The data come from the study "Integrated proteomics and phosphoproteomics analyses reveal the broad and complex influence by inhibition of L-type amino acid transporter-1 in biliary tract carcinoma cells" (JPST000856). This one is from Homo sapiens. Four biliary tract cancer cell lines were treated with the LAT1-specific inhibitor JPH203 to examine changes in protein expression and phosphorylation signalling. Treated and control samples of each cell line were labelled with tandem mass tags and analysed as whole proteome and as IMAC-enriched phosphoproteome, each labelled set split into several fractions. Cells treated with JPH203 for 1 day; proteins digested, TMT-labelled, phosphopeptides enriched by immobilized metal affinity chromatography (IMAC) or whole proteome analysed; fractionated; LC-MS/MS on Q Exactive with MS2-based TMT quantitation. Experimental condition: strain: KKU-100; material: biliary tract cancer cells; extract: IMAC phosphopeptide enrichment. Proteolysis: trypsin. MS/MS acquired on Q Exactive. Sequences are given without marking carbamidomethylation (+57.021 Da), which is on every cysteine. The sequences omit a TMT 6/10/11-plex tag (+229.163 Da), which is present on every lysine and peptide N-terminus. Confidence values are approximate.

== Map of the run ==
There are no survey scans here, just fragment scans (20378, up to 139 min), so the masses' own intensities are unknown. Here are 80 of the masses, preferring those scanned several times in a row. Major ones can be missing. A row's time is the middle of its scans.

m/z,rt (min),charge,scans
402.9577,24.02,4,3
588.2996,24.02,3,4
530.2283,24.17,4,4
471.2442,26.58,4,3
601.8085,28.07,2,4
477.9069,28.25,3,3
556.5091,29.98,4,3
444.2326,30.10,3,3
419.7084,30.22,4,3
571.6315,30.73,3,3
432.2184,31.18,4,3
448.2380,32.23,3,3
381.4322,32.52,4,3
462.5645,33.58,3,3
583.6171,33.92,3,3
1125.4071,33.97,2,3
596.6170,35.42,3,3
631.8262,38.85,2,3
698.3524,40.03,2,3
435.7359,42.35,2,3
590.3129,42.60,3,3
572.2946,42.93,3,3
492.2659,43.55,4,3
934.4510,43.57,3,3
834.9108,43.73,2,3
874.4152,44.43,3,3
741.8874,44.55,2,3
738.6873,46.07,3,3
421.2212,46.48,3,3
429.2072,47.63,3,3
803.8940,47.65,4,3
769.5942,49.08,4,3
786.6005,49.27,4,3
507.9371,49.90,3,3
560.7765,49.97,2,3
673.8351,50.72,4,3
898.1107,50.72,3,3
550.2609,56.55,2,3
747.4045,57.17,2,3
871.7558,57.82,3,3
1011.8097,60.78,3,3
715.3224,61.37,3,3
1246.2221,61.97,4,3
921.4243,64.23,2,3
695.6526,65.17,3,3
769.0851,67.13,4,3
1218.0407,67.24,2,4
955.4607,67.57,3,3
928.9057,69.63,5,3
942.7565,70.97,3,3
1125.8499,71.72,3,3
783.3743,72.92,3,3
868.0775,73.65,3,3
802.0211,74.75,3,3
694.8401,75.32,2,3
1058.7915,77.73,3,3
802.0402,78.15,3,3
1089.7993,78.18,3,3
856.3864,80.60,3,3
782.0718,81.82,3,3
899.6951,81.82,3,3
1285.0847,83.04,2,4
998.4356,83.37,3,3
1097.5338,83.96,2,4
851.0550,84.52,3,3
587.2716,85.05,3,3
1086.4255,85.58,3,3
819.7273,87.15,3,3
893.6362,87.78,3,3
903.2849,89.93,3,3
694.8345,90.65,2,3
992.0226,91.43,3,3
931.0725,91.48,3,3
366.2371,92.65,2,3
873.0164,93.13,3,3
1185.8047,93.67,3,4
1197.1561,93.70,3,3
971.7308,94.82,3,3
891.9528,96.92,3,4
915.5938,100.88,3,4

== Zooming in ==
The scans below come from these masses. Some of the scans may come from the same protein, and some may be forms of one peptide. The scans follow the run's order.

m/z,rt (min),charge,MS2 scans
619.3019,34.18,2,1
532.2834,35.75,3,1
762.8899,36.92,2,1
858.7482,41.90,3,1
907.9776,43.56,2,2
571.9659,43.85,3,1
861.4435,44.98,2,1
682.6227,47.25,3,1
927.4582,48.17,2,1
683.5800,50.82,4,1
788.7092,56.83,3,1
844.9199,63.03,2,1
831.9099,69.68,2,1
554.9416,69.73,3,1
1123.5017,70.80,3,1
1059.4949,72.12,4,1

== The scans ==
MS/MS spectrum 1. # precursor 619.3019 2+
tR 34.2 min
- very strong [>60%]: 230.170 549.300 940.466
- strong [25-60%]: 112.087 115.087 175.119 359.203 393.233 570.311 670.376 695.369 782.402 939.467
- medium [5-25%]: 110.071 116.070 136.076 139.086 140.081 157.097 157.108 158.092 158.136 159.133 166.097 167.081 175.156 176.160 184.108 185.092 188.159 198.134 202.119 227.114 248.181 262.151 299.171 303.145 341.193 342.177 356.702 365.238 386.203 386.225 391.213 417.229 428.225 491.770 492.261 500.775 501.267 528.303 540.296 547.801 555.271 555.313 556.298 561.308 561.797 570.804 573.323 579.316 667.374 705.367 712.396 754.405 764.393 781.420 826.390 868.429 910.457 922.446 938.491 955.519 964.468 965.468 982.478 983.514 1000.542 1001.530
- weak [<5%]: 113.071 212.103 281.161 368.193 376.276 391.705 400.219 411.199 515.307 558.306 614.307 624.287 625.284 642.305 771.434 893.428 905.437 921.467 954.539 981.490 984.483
Matched peaks: 175.119 -> y1 +R | 262.151 -> y2 +S | 359.203 -> y3 +P | 393.233 -> b1 +Y | 556.298 -> b2 +Y | 712.396 -> b3 +R | 157.108 -> y1-H2O | 158.092 -> y1-NH3 | 341.193 -> y3-H2O | 342.177 -> y3-NH3 | 428.225 -> y4-H3PO4 | 695.369 -> b3-NH3 | 781.420 -> b4-H3PO4 | 391.213 -> b4-H3PO4(2+) | 365.238 -> a1 | 528.303 -> a2 | 570.311 -> p-H3PO4(2+) | 112.087 -> R-NH3 immonium | 136.076 -> Y immonium | 230.170 -> intact tag
Call: YYRS[Phospho]PSR
Estimated probability: 99%
Also possible: none found
From: Arginine/serine-rich protein 1 (RSRP1, Q9BUV0)

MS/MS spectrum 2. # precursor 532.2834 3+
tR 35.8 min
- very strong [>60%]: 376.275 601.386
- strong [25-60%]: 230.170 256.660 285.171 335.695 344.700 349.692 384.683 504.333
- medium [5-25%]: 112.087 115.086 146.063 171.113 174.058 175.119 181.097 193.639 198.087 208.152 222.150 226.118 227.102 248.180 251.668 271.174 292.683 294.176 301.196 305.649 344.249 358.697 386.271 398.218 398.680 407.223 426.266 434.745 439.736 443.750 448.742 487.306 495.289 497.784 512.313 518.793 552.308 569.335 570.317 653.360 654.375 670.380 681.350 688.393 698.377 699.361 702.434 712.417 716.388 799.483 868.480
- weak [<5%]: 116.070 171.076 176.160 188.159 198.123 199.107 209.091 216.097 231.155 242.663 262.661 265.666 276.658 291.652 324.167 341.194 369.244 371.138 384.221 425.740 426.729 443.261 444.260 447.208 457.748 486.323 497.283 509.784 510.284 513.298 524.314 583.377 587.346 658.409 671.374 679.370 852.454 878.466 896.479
Matched peaks: 376.275 -> y1 +K | 504.333 -> y2 +Q | 601.386 -> y3 +P | 301.196 -> y3(2+) | 702.434 -> y4 +T | 799.483 -> y5 +P | 386.271 -> b1 +R | 193.639 -> b1(2+) | 222.150 -> b2(2+) +G | 305.649 -> b3(2+) +S[Phospho] | 398.680 -> b5(2+) +GE | 447.208 -> b6(2+) +P | 486.323 -> y2-H2O | 487.306 -> y2-NH3 | 583.377 -> y3-H2O | 292.683 -> y3-NH3(2+) | 426.266 -> b2-NH3 | 512.313 -> b3-H3PO4 | 256.660 -> b3-H3PO4(2+) | 569.335 -> b4-H3PO4 | 285.171 -> b4-H3PO4(2+) | 698.377 -> b5-H3PO4 | 349.692 -> b5-H3PO4(2+) | 398.218 -> b6-H3PO4(2+) | 896.479 -> b7-H3PO4 | 448.742 -> b7-H3PO4(2+) | 171.113 -> int(PT-CO) | 181.097 -> int(PT-H2O) | 198.123 -> int(PQ-CO) | 199.107 -> int(PT) | 209.091 -> int(EP-H2O) | 226.118 -> int(PQ) | 227.102 -> int(EP) | 112.087 -> R-NH3 immonium | 230.170 -> intact tag
Call: RGS[Phospho]GEPTPQK
Estimated probability: 98%
Also possible: none found
From: Pecanex-like protein 3 (PCNX3, Q9H6A9)

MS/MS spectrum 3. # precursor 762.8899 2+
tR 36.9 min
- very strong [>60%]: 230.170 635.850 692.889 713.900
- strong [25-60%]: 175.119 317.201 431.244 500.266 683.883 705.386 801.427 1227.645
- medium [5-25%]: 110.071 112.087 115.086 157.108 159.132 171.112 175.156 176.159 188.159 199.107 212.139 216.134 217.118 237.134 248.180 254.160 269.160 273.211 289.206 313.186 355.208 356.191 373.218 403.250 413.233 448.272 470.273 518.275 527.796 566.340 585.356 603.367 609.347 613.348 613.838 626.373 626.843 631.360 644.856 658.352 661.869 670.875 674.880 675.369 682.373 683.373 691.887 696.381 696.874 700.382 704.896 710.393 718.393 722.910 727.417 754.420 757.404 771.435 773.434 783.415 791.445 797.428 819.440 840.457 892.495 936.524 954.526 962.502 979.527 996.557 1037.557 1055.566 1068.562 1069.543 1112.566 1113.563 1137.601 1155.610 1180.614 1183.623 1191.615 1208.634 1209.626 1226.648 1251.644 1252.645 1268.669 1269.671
Matched peaks: 175.119 -> y1 +R | 373.218 -> y3 +PT | 626.373 -> y5 +PR | 727.417 -> y6 +T | 317.201 -> b1 +S | 431.244 -> b2 +N | 518.275 -> b3 +S | 631.360 -> b4 +L | 157.108 -> y1-H2O | 355.208 -> y3-H2O | 356.191 -> y3-NH3 | 609.347 -> y5-NH3 | 710.393 -> y6-NH3 | 996.557 -> y9-H3PO4 | 413.233 -> b2-H2O | 500.266 -> b3-H2O | 613.348 -> b4-H2O | 700.382 -> b5-H3PO4 | 801.427 -> b6-H3PO4 | 527.796 -> b8-H3PO4(2+) | 626.843 -> b10-H3PO4(2+) | 289.206 -> a1 | 403.250 -> a2 | 603.367 -> a4 | 713.900 -> p-H3PO4(2+) | 112.087 -> R-NH3 immonium | 230.170 -> intact tag
Call: SNSLS[Phospho]TPRPTR
Estimated probability: 75%
Also possible: SNSLST[Phospho]PRPTR, 20%
From: Centrosomal protein of 170 kDa protein B (CEP170B, Q9Y4F5)

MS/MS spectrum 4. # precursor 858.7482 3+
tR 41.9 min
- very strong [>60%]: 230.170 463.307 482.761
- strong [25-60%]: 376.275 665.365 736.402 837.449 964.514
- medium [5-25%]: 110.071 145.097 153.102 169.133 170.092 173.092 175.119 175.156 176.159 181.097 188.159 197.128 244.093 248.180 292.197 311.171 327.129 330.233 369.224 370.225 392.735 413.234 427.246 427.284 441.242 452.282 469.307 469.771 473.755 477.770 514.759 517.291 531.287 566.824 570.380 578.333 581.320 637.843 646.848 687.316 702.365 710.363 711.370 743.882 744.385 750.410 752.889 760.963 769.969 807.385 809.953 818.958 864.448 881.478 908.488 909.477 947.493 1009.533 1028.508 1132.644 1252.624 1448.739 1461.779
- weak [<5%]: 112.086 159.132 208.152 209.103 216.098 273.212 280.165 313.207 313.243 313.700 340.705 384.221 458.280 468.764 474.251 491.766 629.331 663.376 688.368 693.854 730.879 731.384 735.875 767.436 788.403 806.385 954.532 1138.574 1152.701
Matched peaks: 376.275 -> y1 +K | 463.307 -> y2 +S | 578.333 -> y3 +D | 665.365 -> y4 +S | 736.402 -> y5 +A | 837.449 -> y6 +T | 908.488 -> y7 +A | 1009.533 -> y8 +T | 1138.574 -> y9 +E | 1252.624 -> y10 +N | 1448.739 -> y12 +PV | 469.307 -> b2-CH4SO | 767.436 -> b5-CH4SO | 881.478 -> b6-CH4SO | 1028.508 -> b7-H3PO4 | 514.759 -> b7-H3PO4(2+) | 311.171 -> int(PVN) | 112.086 -> R-NH3 immonium | 230.170 -> intact tag
Call: M[Oxidation]RPNSNT[Phospho]PVNETATASDSK
Estimated probability: 90%
Also possible: M[Oxidation]RPNS[Phospho]NTPVNETATASDSK, 10%
From: Zinc finger protein 609 (ZNF609, O15014)

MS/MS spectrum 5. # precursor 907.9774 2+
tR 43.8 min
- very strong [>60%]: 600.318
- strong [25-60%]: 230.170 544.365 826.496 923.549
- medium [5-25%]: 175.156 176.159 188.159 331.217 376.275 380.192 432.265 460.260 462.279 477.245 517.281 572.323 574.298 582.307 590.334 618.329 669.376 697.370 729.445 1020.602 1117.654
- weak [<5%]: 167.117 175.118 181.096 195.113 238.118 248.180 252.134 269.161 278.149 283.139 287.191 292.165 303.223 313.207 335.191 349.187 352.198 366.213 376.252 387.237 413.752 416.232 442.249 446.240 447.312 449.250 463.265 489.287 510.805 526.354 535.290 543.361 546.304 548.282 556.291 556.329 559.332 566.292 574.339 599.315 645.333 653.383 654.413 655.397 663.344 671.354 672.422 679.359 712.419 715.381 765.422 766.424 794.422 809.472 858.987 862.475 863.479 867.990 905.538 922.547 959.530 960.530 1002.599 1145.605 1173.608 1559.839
Matched peaks: 376.275 -> y1 +K | 447.312 -> y2 +A | 544.365 -> y3 +P | 672.422 -> y4 +Q | 729.445 -> y5 +G | 826.496 -> y6 +P | 413.752 -> y6(2+) | 923.549 -> y7 +P | 462.279 -> y7(2+) | 1020.602 -> y8 +P | 510.805 -> y8(2+) | 1117.654 -> y9 +P | 559.332 -> y9(2+) | 331.217 -> b1 +T | 460.260 -> b2 +E | 517.281 -> b3 +G | 526.354 -> y3-H2O | 654.413 -> y4-H2O | 655.397 -> y4-NH3 | 712.419 -> y5-NH3 | 809.472 -> y6-NH3 | 442.249 -> b2-H2O | 600.318 -> b4-H3PO4 | 697.370 -> b5-H3PO4 | 794.422 -> b6-H3PO4 | 1173.608 -> b10-H3PO4 | 303.223 -> a1 | 432.265 -> a2 | 489.287 -> a3 | 858.987 -> p-H3PO4(2+) | 167.117 -> int(PP-CO) | 195.113 -> int(PP) | 252.134 -> int(PPG) | 283.139 -> int(PGQ) | 292.165 -> int(PPP) | 349.187 -> int(PPPG) | 380.192 -> int(PPGQ) | 446.240 -> int(PPPPG) | 477.245 -> int(PPPGQ) | 548.282 -> int(PPGQPA) | 574.298 -> int(PPPPGQ) | 230.170 -> intact tag
Call: TEGT[Phospho]PPPPGQPAK
Estimated probability: 99%
Also possible: none found
From: Probable E3 ubiquitin-protein ligase HECTD4 (HECTD4, Q9Y4D8)

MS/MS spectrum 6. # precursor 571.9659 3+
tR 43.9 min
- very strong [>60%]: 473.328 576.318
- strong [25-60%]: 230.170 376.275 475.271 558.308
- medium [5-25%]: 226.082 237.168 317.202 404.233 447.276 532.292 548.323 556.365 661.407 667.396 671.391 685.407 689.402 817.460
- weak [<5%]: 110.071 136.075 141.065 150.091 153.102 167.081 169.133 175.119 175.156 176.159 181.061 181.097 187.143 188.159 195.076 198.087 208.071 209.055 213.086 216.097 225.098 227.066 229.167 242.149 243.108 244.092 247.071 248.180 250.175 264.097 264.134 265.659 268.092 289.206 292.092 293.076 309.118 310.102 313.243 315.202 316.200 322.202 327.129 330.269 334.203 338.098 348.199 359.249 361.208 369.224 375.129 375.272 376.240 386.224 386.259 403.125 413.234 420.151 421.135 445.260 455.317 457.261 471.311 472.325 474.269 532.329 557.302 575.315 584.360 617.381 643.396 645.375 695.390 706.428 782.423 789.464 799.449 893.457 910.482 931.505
Matched peaks: 376.275 -> y1 +K | 473.328 -> y2 +P | 237.168 -> y2(2+) | 317.202 -> b1 +S | 404.233 -> b2 +S | 475.271 -> b3 +A | 576.318 -> b4 +T | 689.402 -> b5 +I | 817.460 -> b6 +Q | 931.505 -> b7 +N | 359.249 -> y1-NH3 | 455.317 -> y2-H2O | 556.365 -> y3-H3PO4 | 685.407 -> y4-H3PO4 | 386.224 -> b2-H2O | 457.261 -> b3-H2O | 558.308 -> b4-H2O | 671.391 -> b5-H2O | 799.449 -> b6-H2O | 289.206 -> a1 | 376.240 -> a2 | 447.276 -> a3 | 548.323 -> a4 | 661.407 -> a5 | 789.464 -> a6 | 216.097 -> int(NE-CO) | 226.082 -> int(NE-H2O) | 242.149 -> int(IQ) | 243.108 -> int(QN) | 244.092 -> int(NE) | 230.170 -> intact tag
Call: SSATIQNET[Phospho]PK
Estimated probability: 99%
Also possible: none found
From: Protein FAM76B (FAM76B, Q5HYJ3)

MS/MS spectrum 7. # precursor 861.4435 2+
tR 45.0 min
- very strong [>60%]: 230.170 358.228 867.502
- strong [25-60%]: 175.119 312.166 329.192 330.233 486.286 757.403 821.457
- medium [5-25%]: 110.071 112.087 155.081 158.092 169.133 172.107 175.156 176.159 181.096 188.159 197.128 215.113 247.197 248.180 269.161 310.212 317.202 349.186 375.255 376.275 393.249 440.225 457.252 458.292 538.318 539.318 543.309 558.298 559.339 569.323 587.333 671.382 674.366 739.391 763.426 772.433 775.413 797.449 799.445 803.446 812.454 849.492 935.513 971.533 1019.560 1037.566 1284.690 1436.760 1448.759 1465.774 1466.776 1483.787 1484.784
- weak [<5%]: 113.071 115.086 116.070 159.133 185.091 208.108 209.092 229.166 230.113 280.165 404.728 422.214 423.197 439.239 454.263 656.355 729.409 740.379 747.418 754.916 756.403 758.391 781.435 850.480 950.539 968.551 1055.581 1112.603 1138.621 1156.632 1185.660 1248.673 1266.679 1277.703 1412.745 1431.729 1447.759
Matched peaks: 175.119 -> y1 +R | 329.192 -> y3 +PG | 457.252 -> y4 +Q | 558.298 -> y5 +T | 671.382 -> y6 +L | 867.502 -> y8 +PV | 358.228 -> b1 +Q | 486.286 -> b2 +Q | 587.333 -> b3 +T | 674.366 -> b4 +S | 158.092 -> y1-NH3 | 215.113 -> y2-NH3 | 312.166 -> y3-NH3 | 439.239 -> y4-H2O | 440.225 -> y4-NH3 | 849.492 -> y8-H2O | 850.480 -> y8-NH3 | 950.539 -> y9-H3PO4 | 1037.566 -> y10-H3PO4 | 1138.621 -> y11-H3PO4 | 1266.679 -> y12-H3PO4 | 569.323 -> b3-H2O | 656.355 -> b4-H2O | 757.403 -> b5-H3PO4 | 330.233 -> a1 | 458.292 -> a2 | 559.339 -> a3 | 812.454 -> p-H3PO4(2+) | 155.081 -> int(PG) | 169.133 -> int(PV-CO) | 197.128 -> int(PV) | 230.113 -> int(QT) | 310.212 -> int(PVL) | 539.318 -> int(PVLTQ) | 112.087 -> R-NH3 immonium | 230.170 -> intact tag
Call: QQTST[Phospho]PVLTQPGR
Estimated probability: 95%
Also possible: none found
From: Rho GTPase-activating protein 21 (ARHGAP21, Q5T5U3)

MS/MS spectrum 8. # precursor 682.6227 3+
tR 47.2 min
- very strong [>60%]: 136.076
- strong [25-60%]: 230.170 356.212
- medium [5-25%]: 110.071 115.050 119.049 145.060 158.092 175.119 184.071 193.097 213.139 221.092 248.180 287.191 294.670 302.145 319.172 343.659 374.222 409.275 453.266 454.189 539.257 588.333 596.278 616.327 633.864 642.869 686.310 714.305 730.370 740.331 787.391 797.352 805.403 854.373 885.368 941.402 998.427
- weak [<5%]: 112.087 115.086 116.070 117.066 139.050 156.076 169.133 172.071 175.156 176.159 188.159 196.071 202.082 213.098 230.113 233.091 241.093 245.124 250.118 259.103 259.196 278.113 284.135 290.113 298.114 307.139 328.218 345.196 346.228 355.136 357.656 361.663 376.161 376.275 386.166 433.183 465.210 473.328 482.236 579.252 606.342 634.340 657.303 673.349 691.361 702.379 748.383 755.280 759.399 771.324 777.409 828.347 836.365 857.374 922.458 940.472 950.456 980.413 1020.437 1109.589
Matched peaks: 175.119 -> y1 +R | 319.172 -> y3 +GS | 482.236 -> y4 +Y | 539.257 -> y5 +G | 596.278 -> y6 +G | 740.331 -> y8 +GS | 797.352 -> y9 +G | 854.373 -> y10 +G | 941.402 -> y11 +S | 998.427 -> y12 +G | 287.191 -> b1 +G | 454.189 -> b2 +S[Phospho] | 714.305 -> b4 +PY | 771.324 -> b5 +G | 828.347 -> b6 +G | 885.368 -> b7 +G | 158.092 -> y1-NH3 | 245.124 -> y2-NH3 | 302.145 -> y3-NH3 | 465.210 -> y4-NH3 | 579.252 -> y6-NH3 | 361.663 -> y8-H2O(2+) | 836.365 -> y10-H2O | 980.413 -> y12-H2O | 356.212 -> b2-H3PO4 | 453.266 -> b3-H3PO4 | 616.327 -> b4-H3PO4 | 673.349 -> b5-H3PO4 | 730.370 -> b6-H3PO4 | 787.391 -> b7-H3PO4 | 950.456 -> b8-H3PO4 | 259.196 -> a1 | 686.310 -> a4 | 857.374 -> a7 | 115.050 -> int(GG) | 117.066 -> int(GS-CO) | 145.060 -> int(GS) | 172.071 -> int(GGG) | 184.071 -> int(GSG-H2O) | 193.097 -> int(YG-CO) | 202.082 -> int(GSG) | 221.092 -> int(YG) | 259.103 -> int(GSGG) | 278.113 -> int(YGG) | 112.087 -> R-NH3 immonium | 136.076 -> Y immonium | 230.170 -> intact tag
Call: GS[Phospho]PYGGGYGSGGGSGGYGSR
Estimated probability: 99%
Also possible: none found
From: Heterogeneous nuclear ribonucleoprotein A3 (HNRNPA3, P51991)

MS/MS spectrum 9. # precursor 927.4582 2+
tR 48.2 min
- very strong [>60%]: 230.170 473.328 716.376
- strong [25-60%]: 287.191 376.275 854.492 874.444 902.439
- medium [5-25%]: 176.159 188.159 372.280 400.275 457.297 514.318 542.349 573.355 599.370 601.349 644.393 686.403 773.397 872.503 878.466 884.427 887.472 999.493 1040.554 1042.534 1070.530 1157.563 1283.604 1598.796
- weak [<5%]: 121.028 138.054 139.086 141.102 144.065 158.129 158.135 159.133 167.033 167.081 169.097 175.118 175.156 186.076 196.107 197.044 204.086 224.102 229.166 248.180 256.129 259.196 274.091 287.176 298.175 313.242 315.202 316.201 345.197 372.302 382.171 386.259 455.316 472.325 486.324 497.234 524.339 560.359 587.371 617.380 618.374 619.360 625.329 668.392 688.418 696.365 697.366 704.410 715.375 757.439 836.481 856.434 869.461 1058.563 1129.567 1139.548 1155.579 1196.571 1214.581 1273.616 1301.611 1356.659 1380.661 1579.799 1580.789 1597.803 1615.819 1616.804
Matched peaks: 376.275 -> y1 +K | 473.328 -> y2 +P | 287.191 -> b1 +G | 400.275 -> b2 +L | 457.297 -> b3 +G | 514.318 -> b4 +G | 601.349 -> b5 +S | 716.376 -> b6 +D | 773.397 -> b7 +G | 902.439 -> b8 +E | 999.493 -> b9 +P | 1070.530 -> b10 +A | 1157.563 -> b11 +S | 1214.581 -> b12 +G | 455.316 -> y2-H2O | 542.349 -> y3-H3PO4 | 599.370 -> y4-H3PO4 | 686.403 -> y5-H3PO4 | 757.439 -> y6-H3PO4 | 854.492 -> y7-H3PO4 | 1040.554 -> y9-H3PO4 | 1155.579 -> y10-H3PO4 | 1356.659 -> y13-H3PO4 | 884.427 -> b8-H2O | 1139.548 -> b11-H2O | 1196.571 -> b12-H2O | 1283.604 -> b13-H3PO4 | 1380.661 -> b14-H3PO4 | 259.196 -> a1 | 372.280 -> a2 | 486.324 -> a4 | 573.355 -> a5 | 874.444 -> a8 | 1042.534 -> a10 | 1129.567 -> a11 | 878.466 -> p-H3PO4(2+) | 141.102 -> int(PA-CO) | 169.097 -> int(PA) | 256.129 -> int(PAS) | 230.170 -> intact tag
Call: GLGGSDGEPASGS[Phospho]PK
Estimated probability: 98%
Also possible: none found
From: Pecanex-like protein 3 (PCNX3, Q9H6A9)

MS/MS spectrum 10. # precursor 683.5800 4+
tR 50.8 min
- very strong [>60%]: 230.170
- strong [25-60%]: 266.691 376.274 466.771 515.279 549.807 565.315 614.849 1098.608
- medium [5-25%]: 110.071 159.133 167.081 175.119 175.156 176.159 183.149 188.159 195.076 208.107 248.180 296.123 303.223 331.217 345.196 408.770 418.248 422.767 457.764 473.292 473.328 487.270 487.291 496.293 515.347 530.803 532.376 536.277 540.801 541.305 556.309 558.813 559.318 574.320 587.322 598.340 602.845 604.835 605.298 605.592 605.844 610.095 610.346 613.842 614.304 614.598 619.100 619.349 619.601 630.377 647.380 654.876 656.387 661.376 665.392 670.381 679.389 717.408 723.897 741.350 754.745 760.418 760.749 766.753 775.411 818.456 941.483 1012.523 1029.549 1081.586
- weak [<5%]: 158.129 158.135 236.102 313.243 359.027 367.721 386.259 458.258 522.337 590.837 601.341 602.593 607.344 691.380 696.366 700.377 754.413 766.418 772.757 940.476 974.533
Matched peaks: no ion series assigned
Call: no peptide assigned

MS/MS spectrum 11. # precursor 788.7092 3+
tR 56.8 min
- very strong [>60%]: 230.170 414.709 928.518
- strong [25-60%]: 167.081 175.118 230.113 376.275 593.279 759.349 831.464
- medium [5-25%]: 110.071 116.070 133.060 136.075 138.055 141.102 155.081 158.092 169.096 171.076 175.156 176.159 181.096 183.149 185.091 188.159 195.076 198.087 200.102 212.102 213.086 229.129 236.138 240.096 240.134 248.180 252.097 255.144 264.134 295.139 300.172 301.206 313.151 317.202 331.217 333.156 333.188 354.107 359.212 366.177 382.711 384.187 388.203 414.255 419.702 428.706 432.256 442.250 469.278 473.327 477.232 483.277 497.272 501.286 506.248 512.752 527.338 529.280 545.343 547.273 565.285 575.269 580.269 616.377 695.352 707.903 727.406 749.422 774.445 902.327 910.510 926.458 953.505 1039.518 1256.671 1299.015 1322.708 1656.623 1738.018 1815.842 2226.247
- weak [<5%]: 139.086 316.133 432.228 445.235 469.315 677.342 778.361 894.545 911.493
Matched peaks: 175.118 -> y1 +R | 333.188 -> y3 +SA | 432.256 -> y4 +V | 545.343 -> y5 +L | 616.377 -> y6 +A | 774.445 -> y8 +GT | 831.464 -> y9 +G | 928.518 -> y10 +P | 359.212 -> b1 +E | 506.248 -> b2 +M[Oxidation] | 593.279 -> b3 +S | 158.092 -> y1-NH3 | 229.129 -> y2-NH3 | 910.510 -> y10-H2O | 911.493 -> y10-NH3 | 442.250 -> b2-CH4SO | 529.280 -> b3-CH4SO | 575.269 -> b3-H2O | 759.349 -> b5-H3PO4 | 331.217 -> a1 | 565.285 -> a3 | 212.102 -> int(PGG) | 230.113 -> int(GTA) | 240.134 -> int(PAA) | 313.151 -> int(PGGT) | 384.187 -> int(PGGTA) | 497.272 -> int(PGGTAL) | 580.269 -> int(PPAAQD) | 230.170 -> intact tag
Call: EM[Oxidation]SPS[Phospho]PPAAQDPGGTALVSAR
Estimated probability: 98%
Also possible: none found
From: Centrosomal protein of 170 kDa protein B (CEP170B, Q9Y4F5)

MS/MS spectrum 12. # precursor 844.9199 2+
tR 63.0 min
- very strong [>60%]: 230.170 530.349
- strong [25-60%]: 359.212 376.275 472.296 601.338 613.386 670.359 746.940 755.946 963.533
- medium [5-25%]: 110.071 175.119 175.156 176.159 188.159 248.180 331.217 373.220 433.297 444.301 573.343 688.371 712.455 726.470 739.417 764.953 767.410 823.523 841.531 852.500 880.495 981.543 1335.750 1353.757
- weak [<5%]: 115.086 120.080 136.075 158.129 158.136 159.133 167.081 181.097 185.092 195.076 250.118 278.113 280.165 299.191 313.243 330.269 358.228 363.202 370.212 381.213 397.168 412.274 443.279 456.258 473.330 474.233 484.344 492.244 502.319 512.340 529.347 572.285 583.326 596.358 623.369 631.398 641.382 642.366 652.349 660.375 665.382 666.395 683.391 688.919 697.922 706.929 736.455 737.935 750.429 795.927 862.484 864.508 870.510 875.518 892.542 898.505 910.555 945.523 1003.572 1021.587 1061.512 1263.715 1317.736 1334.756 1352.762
Matched peaks: 376.275 -> y1 +K | 433.297 -> y2 +G | 530.349 -> y3 +P | 359.212 -> b1 +E | 472.296 -> b2 +L | 601.338 -> b3 +E | 512.340 -> y3-H2O | 613.386 -> y4-H3PO4 | 726.470 -> y5-H3PO4 | 823.523 -> y6-H3PO4 | 583.326 -> b3-H2O | 670.359 -> b4-H3PO4 | 767.410 -> b5-H3PO4 | 880.495 -> b6-H3PO4 | 1061.512 -> b7-H3PO4 | 331.217 -> a1 | 444.301 -> a2 | 573.343 -> a3 | 795.927 -> p-H3PO4(2+) | 230.170 -> intact tag
Call: ELES[Phospho]PLT[Phospho]PGK
Estimated probability: 99%
Also possible: none found
From: Zinc finger protein 609 (ZNF609, O15014)

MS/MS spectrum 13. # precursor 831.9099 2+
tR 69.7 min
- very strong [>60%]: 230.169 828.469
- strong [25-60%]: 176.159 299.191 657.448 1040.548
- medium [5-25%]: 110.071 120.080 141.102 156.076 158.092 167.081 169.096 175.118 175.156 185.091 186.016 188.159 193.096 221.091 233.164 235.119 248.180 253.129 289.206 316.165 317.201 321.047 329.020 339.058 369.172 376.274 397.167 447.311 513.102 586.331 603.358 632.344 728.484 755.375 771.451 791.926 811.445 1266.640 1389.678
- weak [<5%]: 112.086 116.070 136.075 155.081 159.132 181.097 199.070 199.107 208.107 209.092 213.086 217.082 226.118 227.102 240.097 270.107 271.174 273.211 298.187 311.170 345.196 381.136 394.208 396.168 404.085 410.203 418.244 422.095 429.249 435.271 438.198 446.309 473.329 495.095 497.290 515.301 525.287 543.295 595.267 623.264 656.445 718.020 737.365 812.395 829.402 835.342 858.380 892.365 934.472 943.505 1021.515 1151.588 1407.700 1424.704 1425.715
Matched peaks: 175.118 -> y1 +R | 435.271 -> y3 +FL | 603.358 -> y5 +PA | 771.451 -> y7 +PA | 828.469 -> y8 +G | 943.505 -> y9 +D | 1040.548 -> y10 +P | 1266.640 -> y12 +PE | 397.167 -> b1 +S[Phospho] | 623.264 -> b3 +PE | 835.342 -> b5 +PD | 892.365 -> b6 +G | 158.092 -> y1-NH3 | 271.174 -> y2-NH3 | 418.244 -> y3-NH3 | 586.331 -> y5-NH3 | 811.445 -> y8-NH3 | 1151.588 -> y11-H2O | 525.287 -> b3-H3PO4 | 737.365 -> b5-H3PO4 | 369.172 -> a1 | 595.267 -> a3 | 226.118 -> int(GPA) | 270.107 -> int(PDG) | 316.165 -> int(PAF) | 429.249 -> int(PAFL) | 438.198 -> int(PDGPA) | 112.086 -> R-NH3 immonium | 120.080 -> F immonium | 230.169 -> intact tag
Call: S[Phospho]PEPDGPAPAFLR
Estimated probability: 99%
Also possible: none found
From: Centrosomal protein of 170 kDa protein B (CEP170B, Q9Y4F5)

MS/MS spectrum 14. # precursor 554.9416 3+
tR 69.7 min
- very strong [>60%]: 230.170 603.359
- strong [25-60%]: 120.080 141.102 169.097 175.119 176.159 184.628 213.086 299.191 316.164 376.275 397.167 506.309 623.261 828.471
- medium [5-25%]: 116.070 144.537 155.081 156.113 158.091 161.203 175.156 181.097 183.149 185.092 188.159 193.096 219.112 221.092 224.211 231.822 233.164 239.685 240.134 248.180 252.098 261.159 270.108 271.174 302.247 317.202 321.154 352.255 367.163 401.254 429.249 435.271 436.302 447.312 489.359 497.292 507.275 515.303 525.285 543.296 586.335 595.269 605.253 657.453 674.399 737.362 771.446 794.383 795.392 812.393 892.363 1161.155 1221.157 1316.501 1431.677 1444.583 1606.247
Same neutral mass as scan 13, at another charge and at about the same time. Shared peaks include scan 13's b1, b3, b6, y1, y3, y5, y7 and y8.
Matched peaks: 175.119 -> y1 +R | 435.271 -> y3 +FL | 506.309 -> y4 +A | 603.359 -> y5 +P | 674.399 -> y6 +A | 771.446 -> y7 +P | 828.471 -> y8 +G | 397.167 -> b1 +S[Phospho] | 623.261 -> b3 +PE | 892.363 -> b6 +PDG | 158.091 -> y1-NH3 | 271.174 -> y2-NH3 | 586.335 -> y5-NH3 | 525.285 -> b3-H3PO4 | 605.253 -> b3-H2O | 737.362 -> b5-H3PO4 | 794.383 -> b6-H3PO4 | 595.269 -> a3 | 240.134 -> int(APA) | 270.108 -> int(PDG) | 316.164 -> int(PAF) | 367.163 -> int(PDGP) | 429.249 -> int(PAFL) | 120.080 -> F immonium | 230.170 -> intact tag
Call: S[Phospho]PEPDGPAPAFLR
Estimated probability: 99%
Also possible: none found
From: Centrosomal protein of 170 kDa protein B (CEP170B, Q9Y4F5)

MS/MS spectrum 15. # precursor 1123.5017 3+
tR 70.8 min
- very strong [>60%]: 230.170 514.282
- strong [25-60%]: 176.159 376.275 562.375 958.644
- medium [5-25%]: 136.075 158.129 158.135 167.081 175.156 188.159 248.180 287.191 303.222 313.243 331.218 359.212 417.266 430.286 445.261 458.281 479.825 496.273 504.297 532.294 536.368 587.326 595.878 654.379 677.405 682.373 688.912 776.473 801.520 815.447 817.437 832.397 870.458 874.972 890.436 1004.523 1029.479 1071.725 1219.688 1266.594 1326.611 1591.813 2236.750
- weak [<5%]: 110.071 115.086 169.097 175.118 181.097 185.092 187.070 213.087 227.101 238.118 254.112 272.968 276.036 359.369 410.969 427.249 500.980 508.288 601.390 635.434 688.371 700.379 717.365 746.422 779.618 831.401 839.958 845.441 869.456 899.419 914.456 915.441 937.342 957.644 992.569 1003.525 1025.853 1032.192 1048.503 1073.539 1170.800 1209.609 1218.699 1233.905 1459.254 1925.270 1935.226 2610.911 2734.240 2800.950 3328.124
Matched peaks: 376.275 -> y1 +K | 562.375 -> y3 +SV | 677.405 -> y4 +D | 776.473 -> y5 +V | 595.878 -> y7(2+) +GK | 688.912 -> y9(2+) +GE | 746.422 -> y10(2+) +D | 874.972 -> y13(2+) +AGE | 331.218 -> b1 +T | 445.261 -> b2 +N | 532.294 -> b3 +S | 700.379 -> b5 +PA | 427.249 -> b2-H2O | 514.282 -> b3-H2O | 682.373 -> b5-H2O | 303.222 -> a1 | 417.266 -> a2 | 504.297 -> a3 | 136.075 -> Y immonium | 230.170 -> intact tag
Call: TNSPAY[Phospho]S[Phospho]DIS[Phospho]DAGEDGEGKVDSVK
Estimated probability: 50%
Also possible: TNS[Phospho]PAYS[Phospho]DIS[Phospho]DAGEDGEGKVDSVK, 35%; TNS[Phospho]PAY[Phospho]S[Phospho]DISDAGEDGEGKVDSVK, 5%
From: Zinc finger protein 609 (ZNF609, O15014)

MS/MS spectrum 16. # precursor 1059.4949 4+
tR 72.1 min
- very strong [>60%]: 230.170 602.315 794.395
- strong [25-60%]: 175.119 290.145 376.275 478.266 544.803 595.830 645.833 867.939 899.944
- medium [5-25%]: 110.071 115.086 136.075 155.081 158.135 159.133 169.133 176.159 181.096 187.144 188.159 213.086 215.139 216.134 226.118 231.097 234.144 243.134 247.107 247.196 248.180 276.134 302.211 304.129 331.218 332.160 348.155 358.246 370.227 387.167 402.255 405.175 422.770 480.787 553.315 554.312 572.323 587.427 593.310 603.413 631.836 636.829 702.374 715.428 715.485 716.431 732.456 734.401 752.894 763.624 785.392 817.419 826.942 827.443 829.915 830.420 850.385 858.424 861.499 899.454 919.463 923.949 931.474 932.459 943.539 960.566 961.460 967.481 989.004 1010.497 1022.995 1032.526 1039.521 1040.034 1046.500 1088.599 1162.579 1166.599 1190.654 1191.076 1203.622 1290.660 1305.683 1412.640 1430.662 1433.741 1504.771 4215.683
Matched peaks: 376.275 -> y1 +K | 603.413 -> y3 +AR | 302.211 -> y3(2+) | 732.456 -> y4 +E | 861.499 -> y5 +E | 960.566 -> y6 +V | 480.787 -> y6(2+) | 1190.654 -> y8 +TE | 595.830 -> y8(2+) | 1305.683 -> y9 +D | 1433.741 -> y10 +Q | 1504.771 -> y11 +A | 752.894 -> y11(2+) | 817.419 -> y12(2+) +E | 867.939 -> y13(2+) +T | 932.459 -> y14(2+) +E | 989.004 -> y15(2+) +I | 1039.521 -> y16(2+) +T | 587.427 -> b1 +K | 715.485 -> b2 +Q | 358.246 -> b2(2+) | 422.770 -> b3(2+) +E | 1088.599 -> b5 +ED | 544.803 -> b5(2+) | 1203.622 -> b6 +D | 602.315 -> b6(2+) | 1290.660 -> b7 +S | 645.833 -> b7(2+) | 702.374 -> b8(2+) +L | 715.428 -> y4-NH3 | 943.539 -> y6-NH3 | 923.949 -> y14-NH3(2+) | 1162.579 -> y18-H3PO4(2+) | 1191.076 -> y19-H3PO4(2+) | 593.310 -> b6-H2O(2+) | 636.829 -> b7-H2O(2+) | 794.395 -> b10-H3PO4(2+) | 829.915 -> b11-H3PO4(2+) | 858.424 -> b12-H3PO4(2+) | 187.144 -> int(TI-CO) | 213.086 -> int(ET-H2O) | 215.139 -> int(TI) | 231.097 -> int(ET) | 243.134 -> int(IE) | 136.075 -> Y immonium | 230.170 -> intact tag | 830.420 -> b11-H3PO4(2+) 13C
Call: KQEEDDSLS[Phospho]DAGT[Phospho]YTIETEAQDTEVEEARK
Estimated probability: 65%
Also possible: KQEEDDSLS[Phospho]DAGTYT[Phospho]IETEAQDTEVEEARK, 25%; KQEEDDSLS[Phospho]DAGTY[Phospho]TIETEAQDTEVEEARK, 5%
From: Centrosomal protein of 170 kDa protein B (CEP170B, Q9Y4F5)

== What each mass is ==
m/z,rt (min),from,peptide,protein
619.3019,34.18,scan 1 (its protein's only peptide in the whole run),YYRS[Phospho]PSR,RSRP1 (rests on one peptide)
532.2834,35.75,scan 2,RGS[Phospho]GEPTPQK,PCNX3
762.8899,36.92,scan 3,SNSLS[Phospho]TPRPTR (site uncertain),CEP170B
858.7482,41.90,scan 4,M[Oxidation]RPNSNT[Phospho]PVNETATASDSK (site uncertain),ZNF609
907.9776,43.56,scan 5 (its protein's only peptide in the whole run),TEGT[Phospho]PPPPGQPAK,HECTD4 (rests on one peptide)
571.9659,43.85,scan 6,SSATIQNET[Phospho]PK,FAM76B
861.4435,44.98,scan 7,QQTST[Phospho]PVLTQPGR,ARHGAP21
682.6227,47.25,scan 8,GS[Phospho]PYGGGYGSGGGSGGYGSR,HNRNPA3
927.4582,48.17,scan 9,GLGGSDGEPASGS[Phospho]PK,PCNX3
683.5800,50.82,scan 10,no label,-
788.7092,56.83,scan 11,EM[Oxidation]SPS[Phospho]PPAAQDPGGTALVSAR,CEP170B
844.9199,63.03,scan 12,ELES[Phospho]PLT[Phospho]PGK,ZNF609
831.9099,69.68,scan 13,S[Phospho]PEPDGPAPAFLR,CEP170B
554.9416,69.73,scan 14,S[Phospho]PEPDGPAPAFLR,CEP170B
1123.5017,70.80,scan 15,TNSPAY[Phospho]S[Phospho]DIS[Phospho]DAGEDGEGKVDSVK (site uncertain),ZNF609
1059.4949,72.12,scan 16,KQEEDDSLS[Phospho]DAGT[Phospho]YTIETEAQDTEVEEARK (site uncertain),CEP170B

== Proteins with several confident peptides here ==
- Scans 2 and 9: 2 peptides of Pecanex-like protein 3 (PCNX3, Q9H6A9). These scans cover residues 285-294 and 1943-1957 of its 2034 residues.
- Scans 3, 11, 13, 14 and 16: 4 peptides of Centrosomal protein of 170 kDa protein B (CEP170B, Q9Y4F5). These scans cover residues 557-586, 853-865, 984-1004 and 1112-1122 of its 1589 residues.
- Scans 4, 12 and 15: 3 peptides of Zinc finger protein 609 (ZNF609, O15014). These scans cover residues 375-393, 740-749 and 840-863 of its 1411 residues.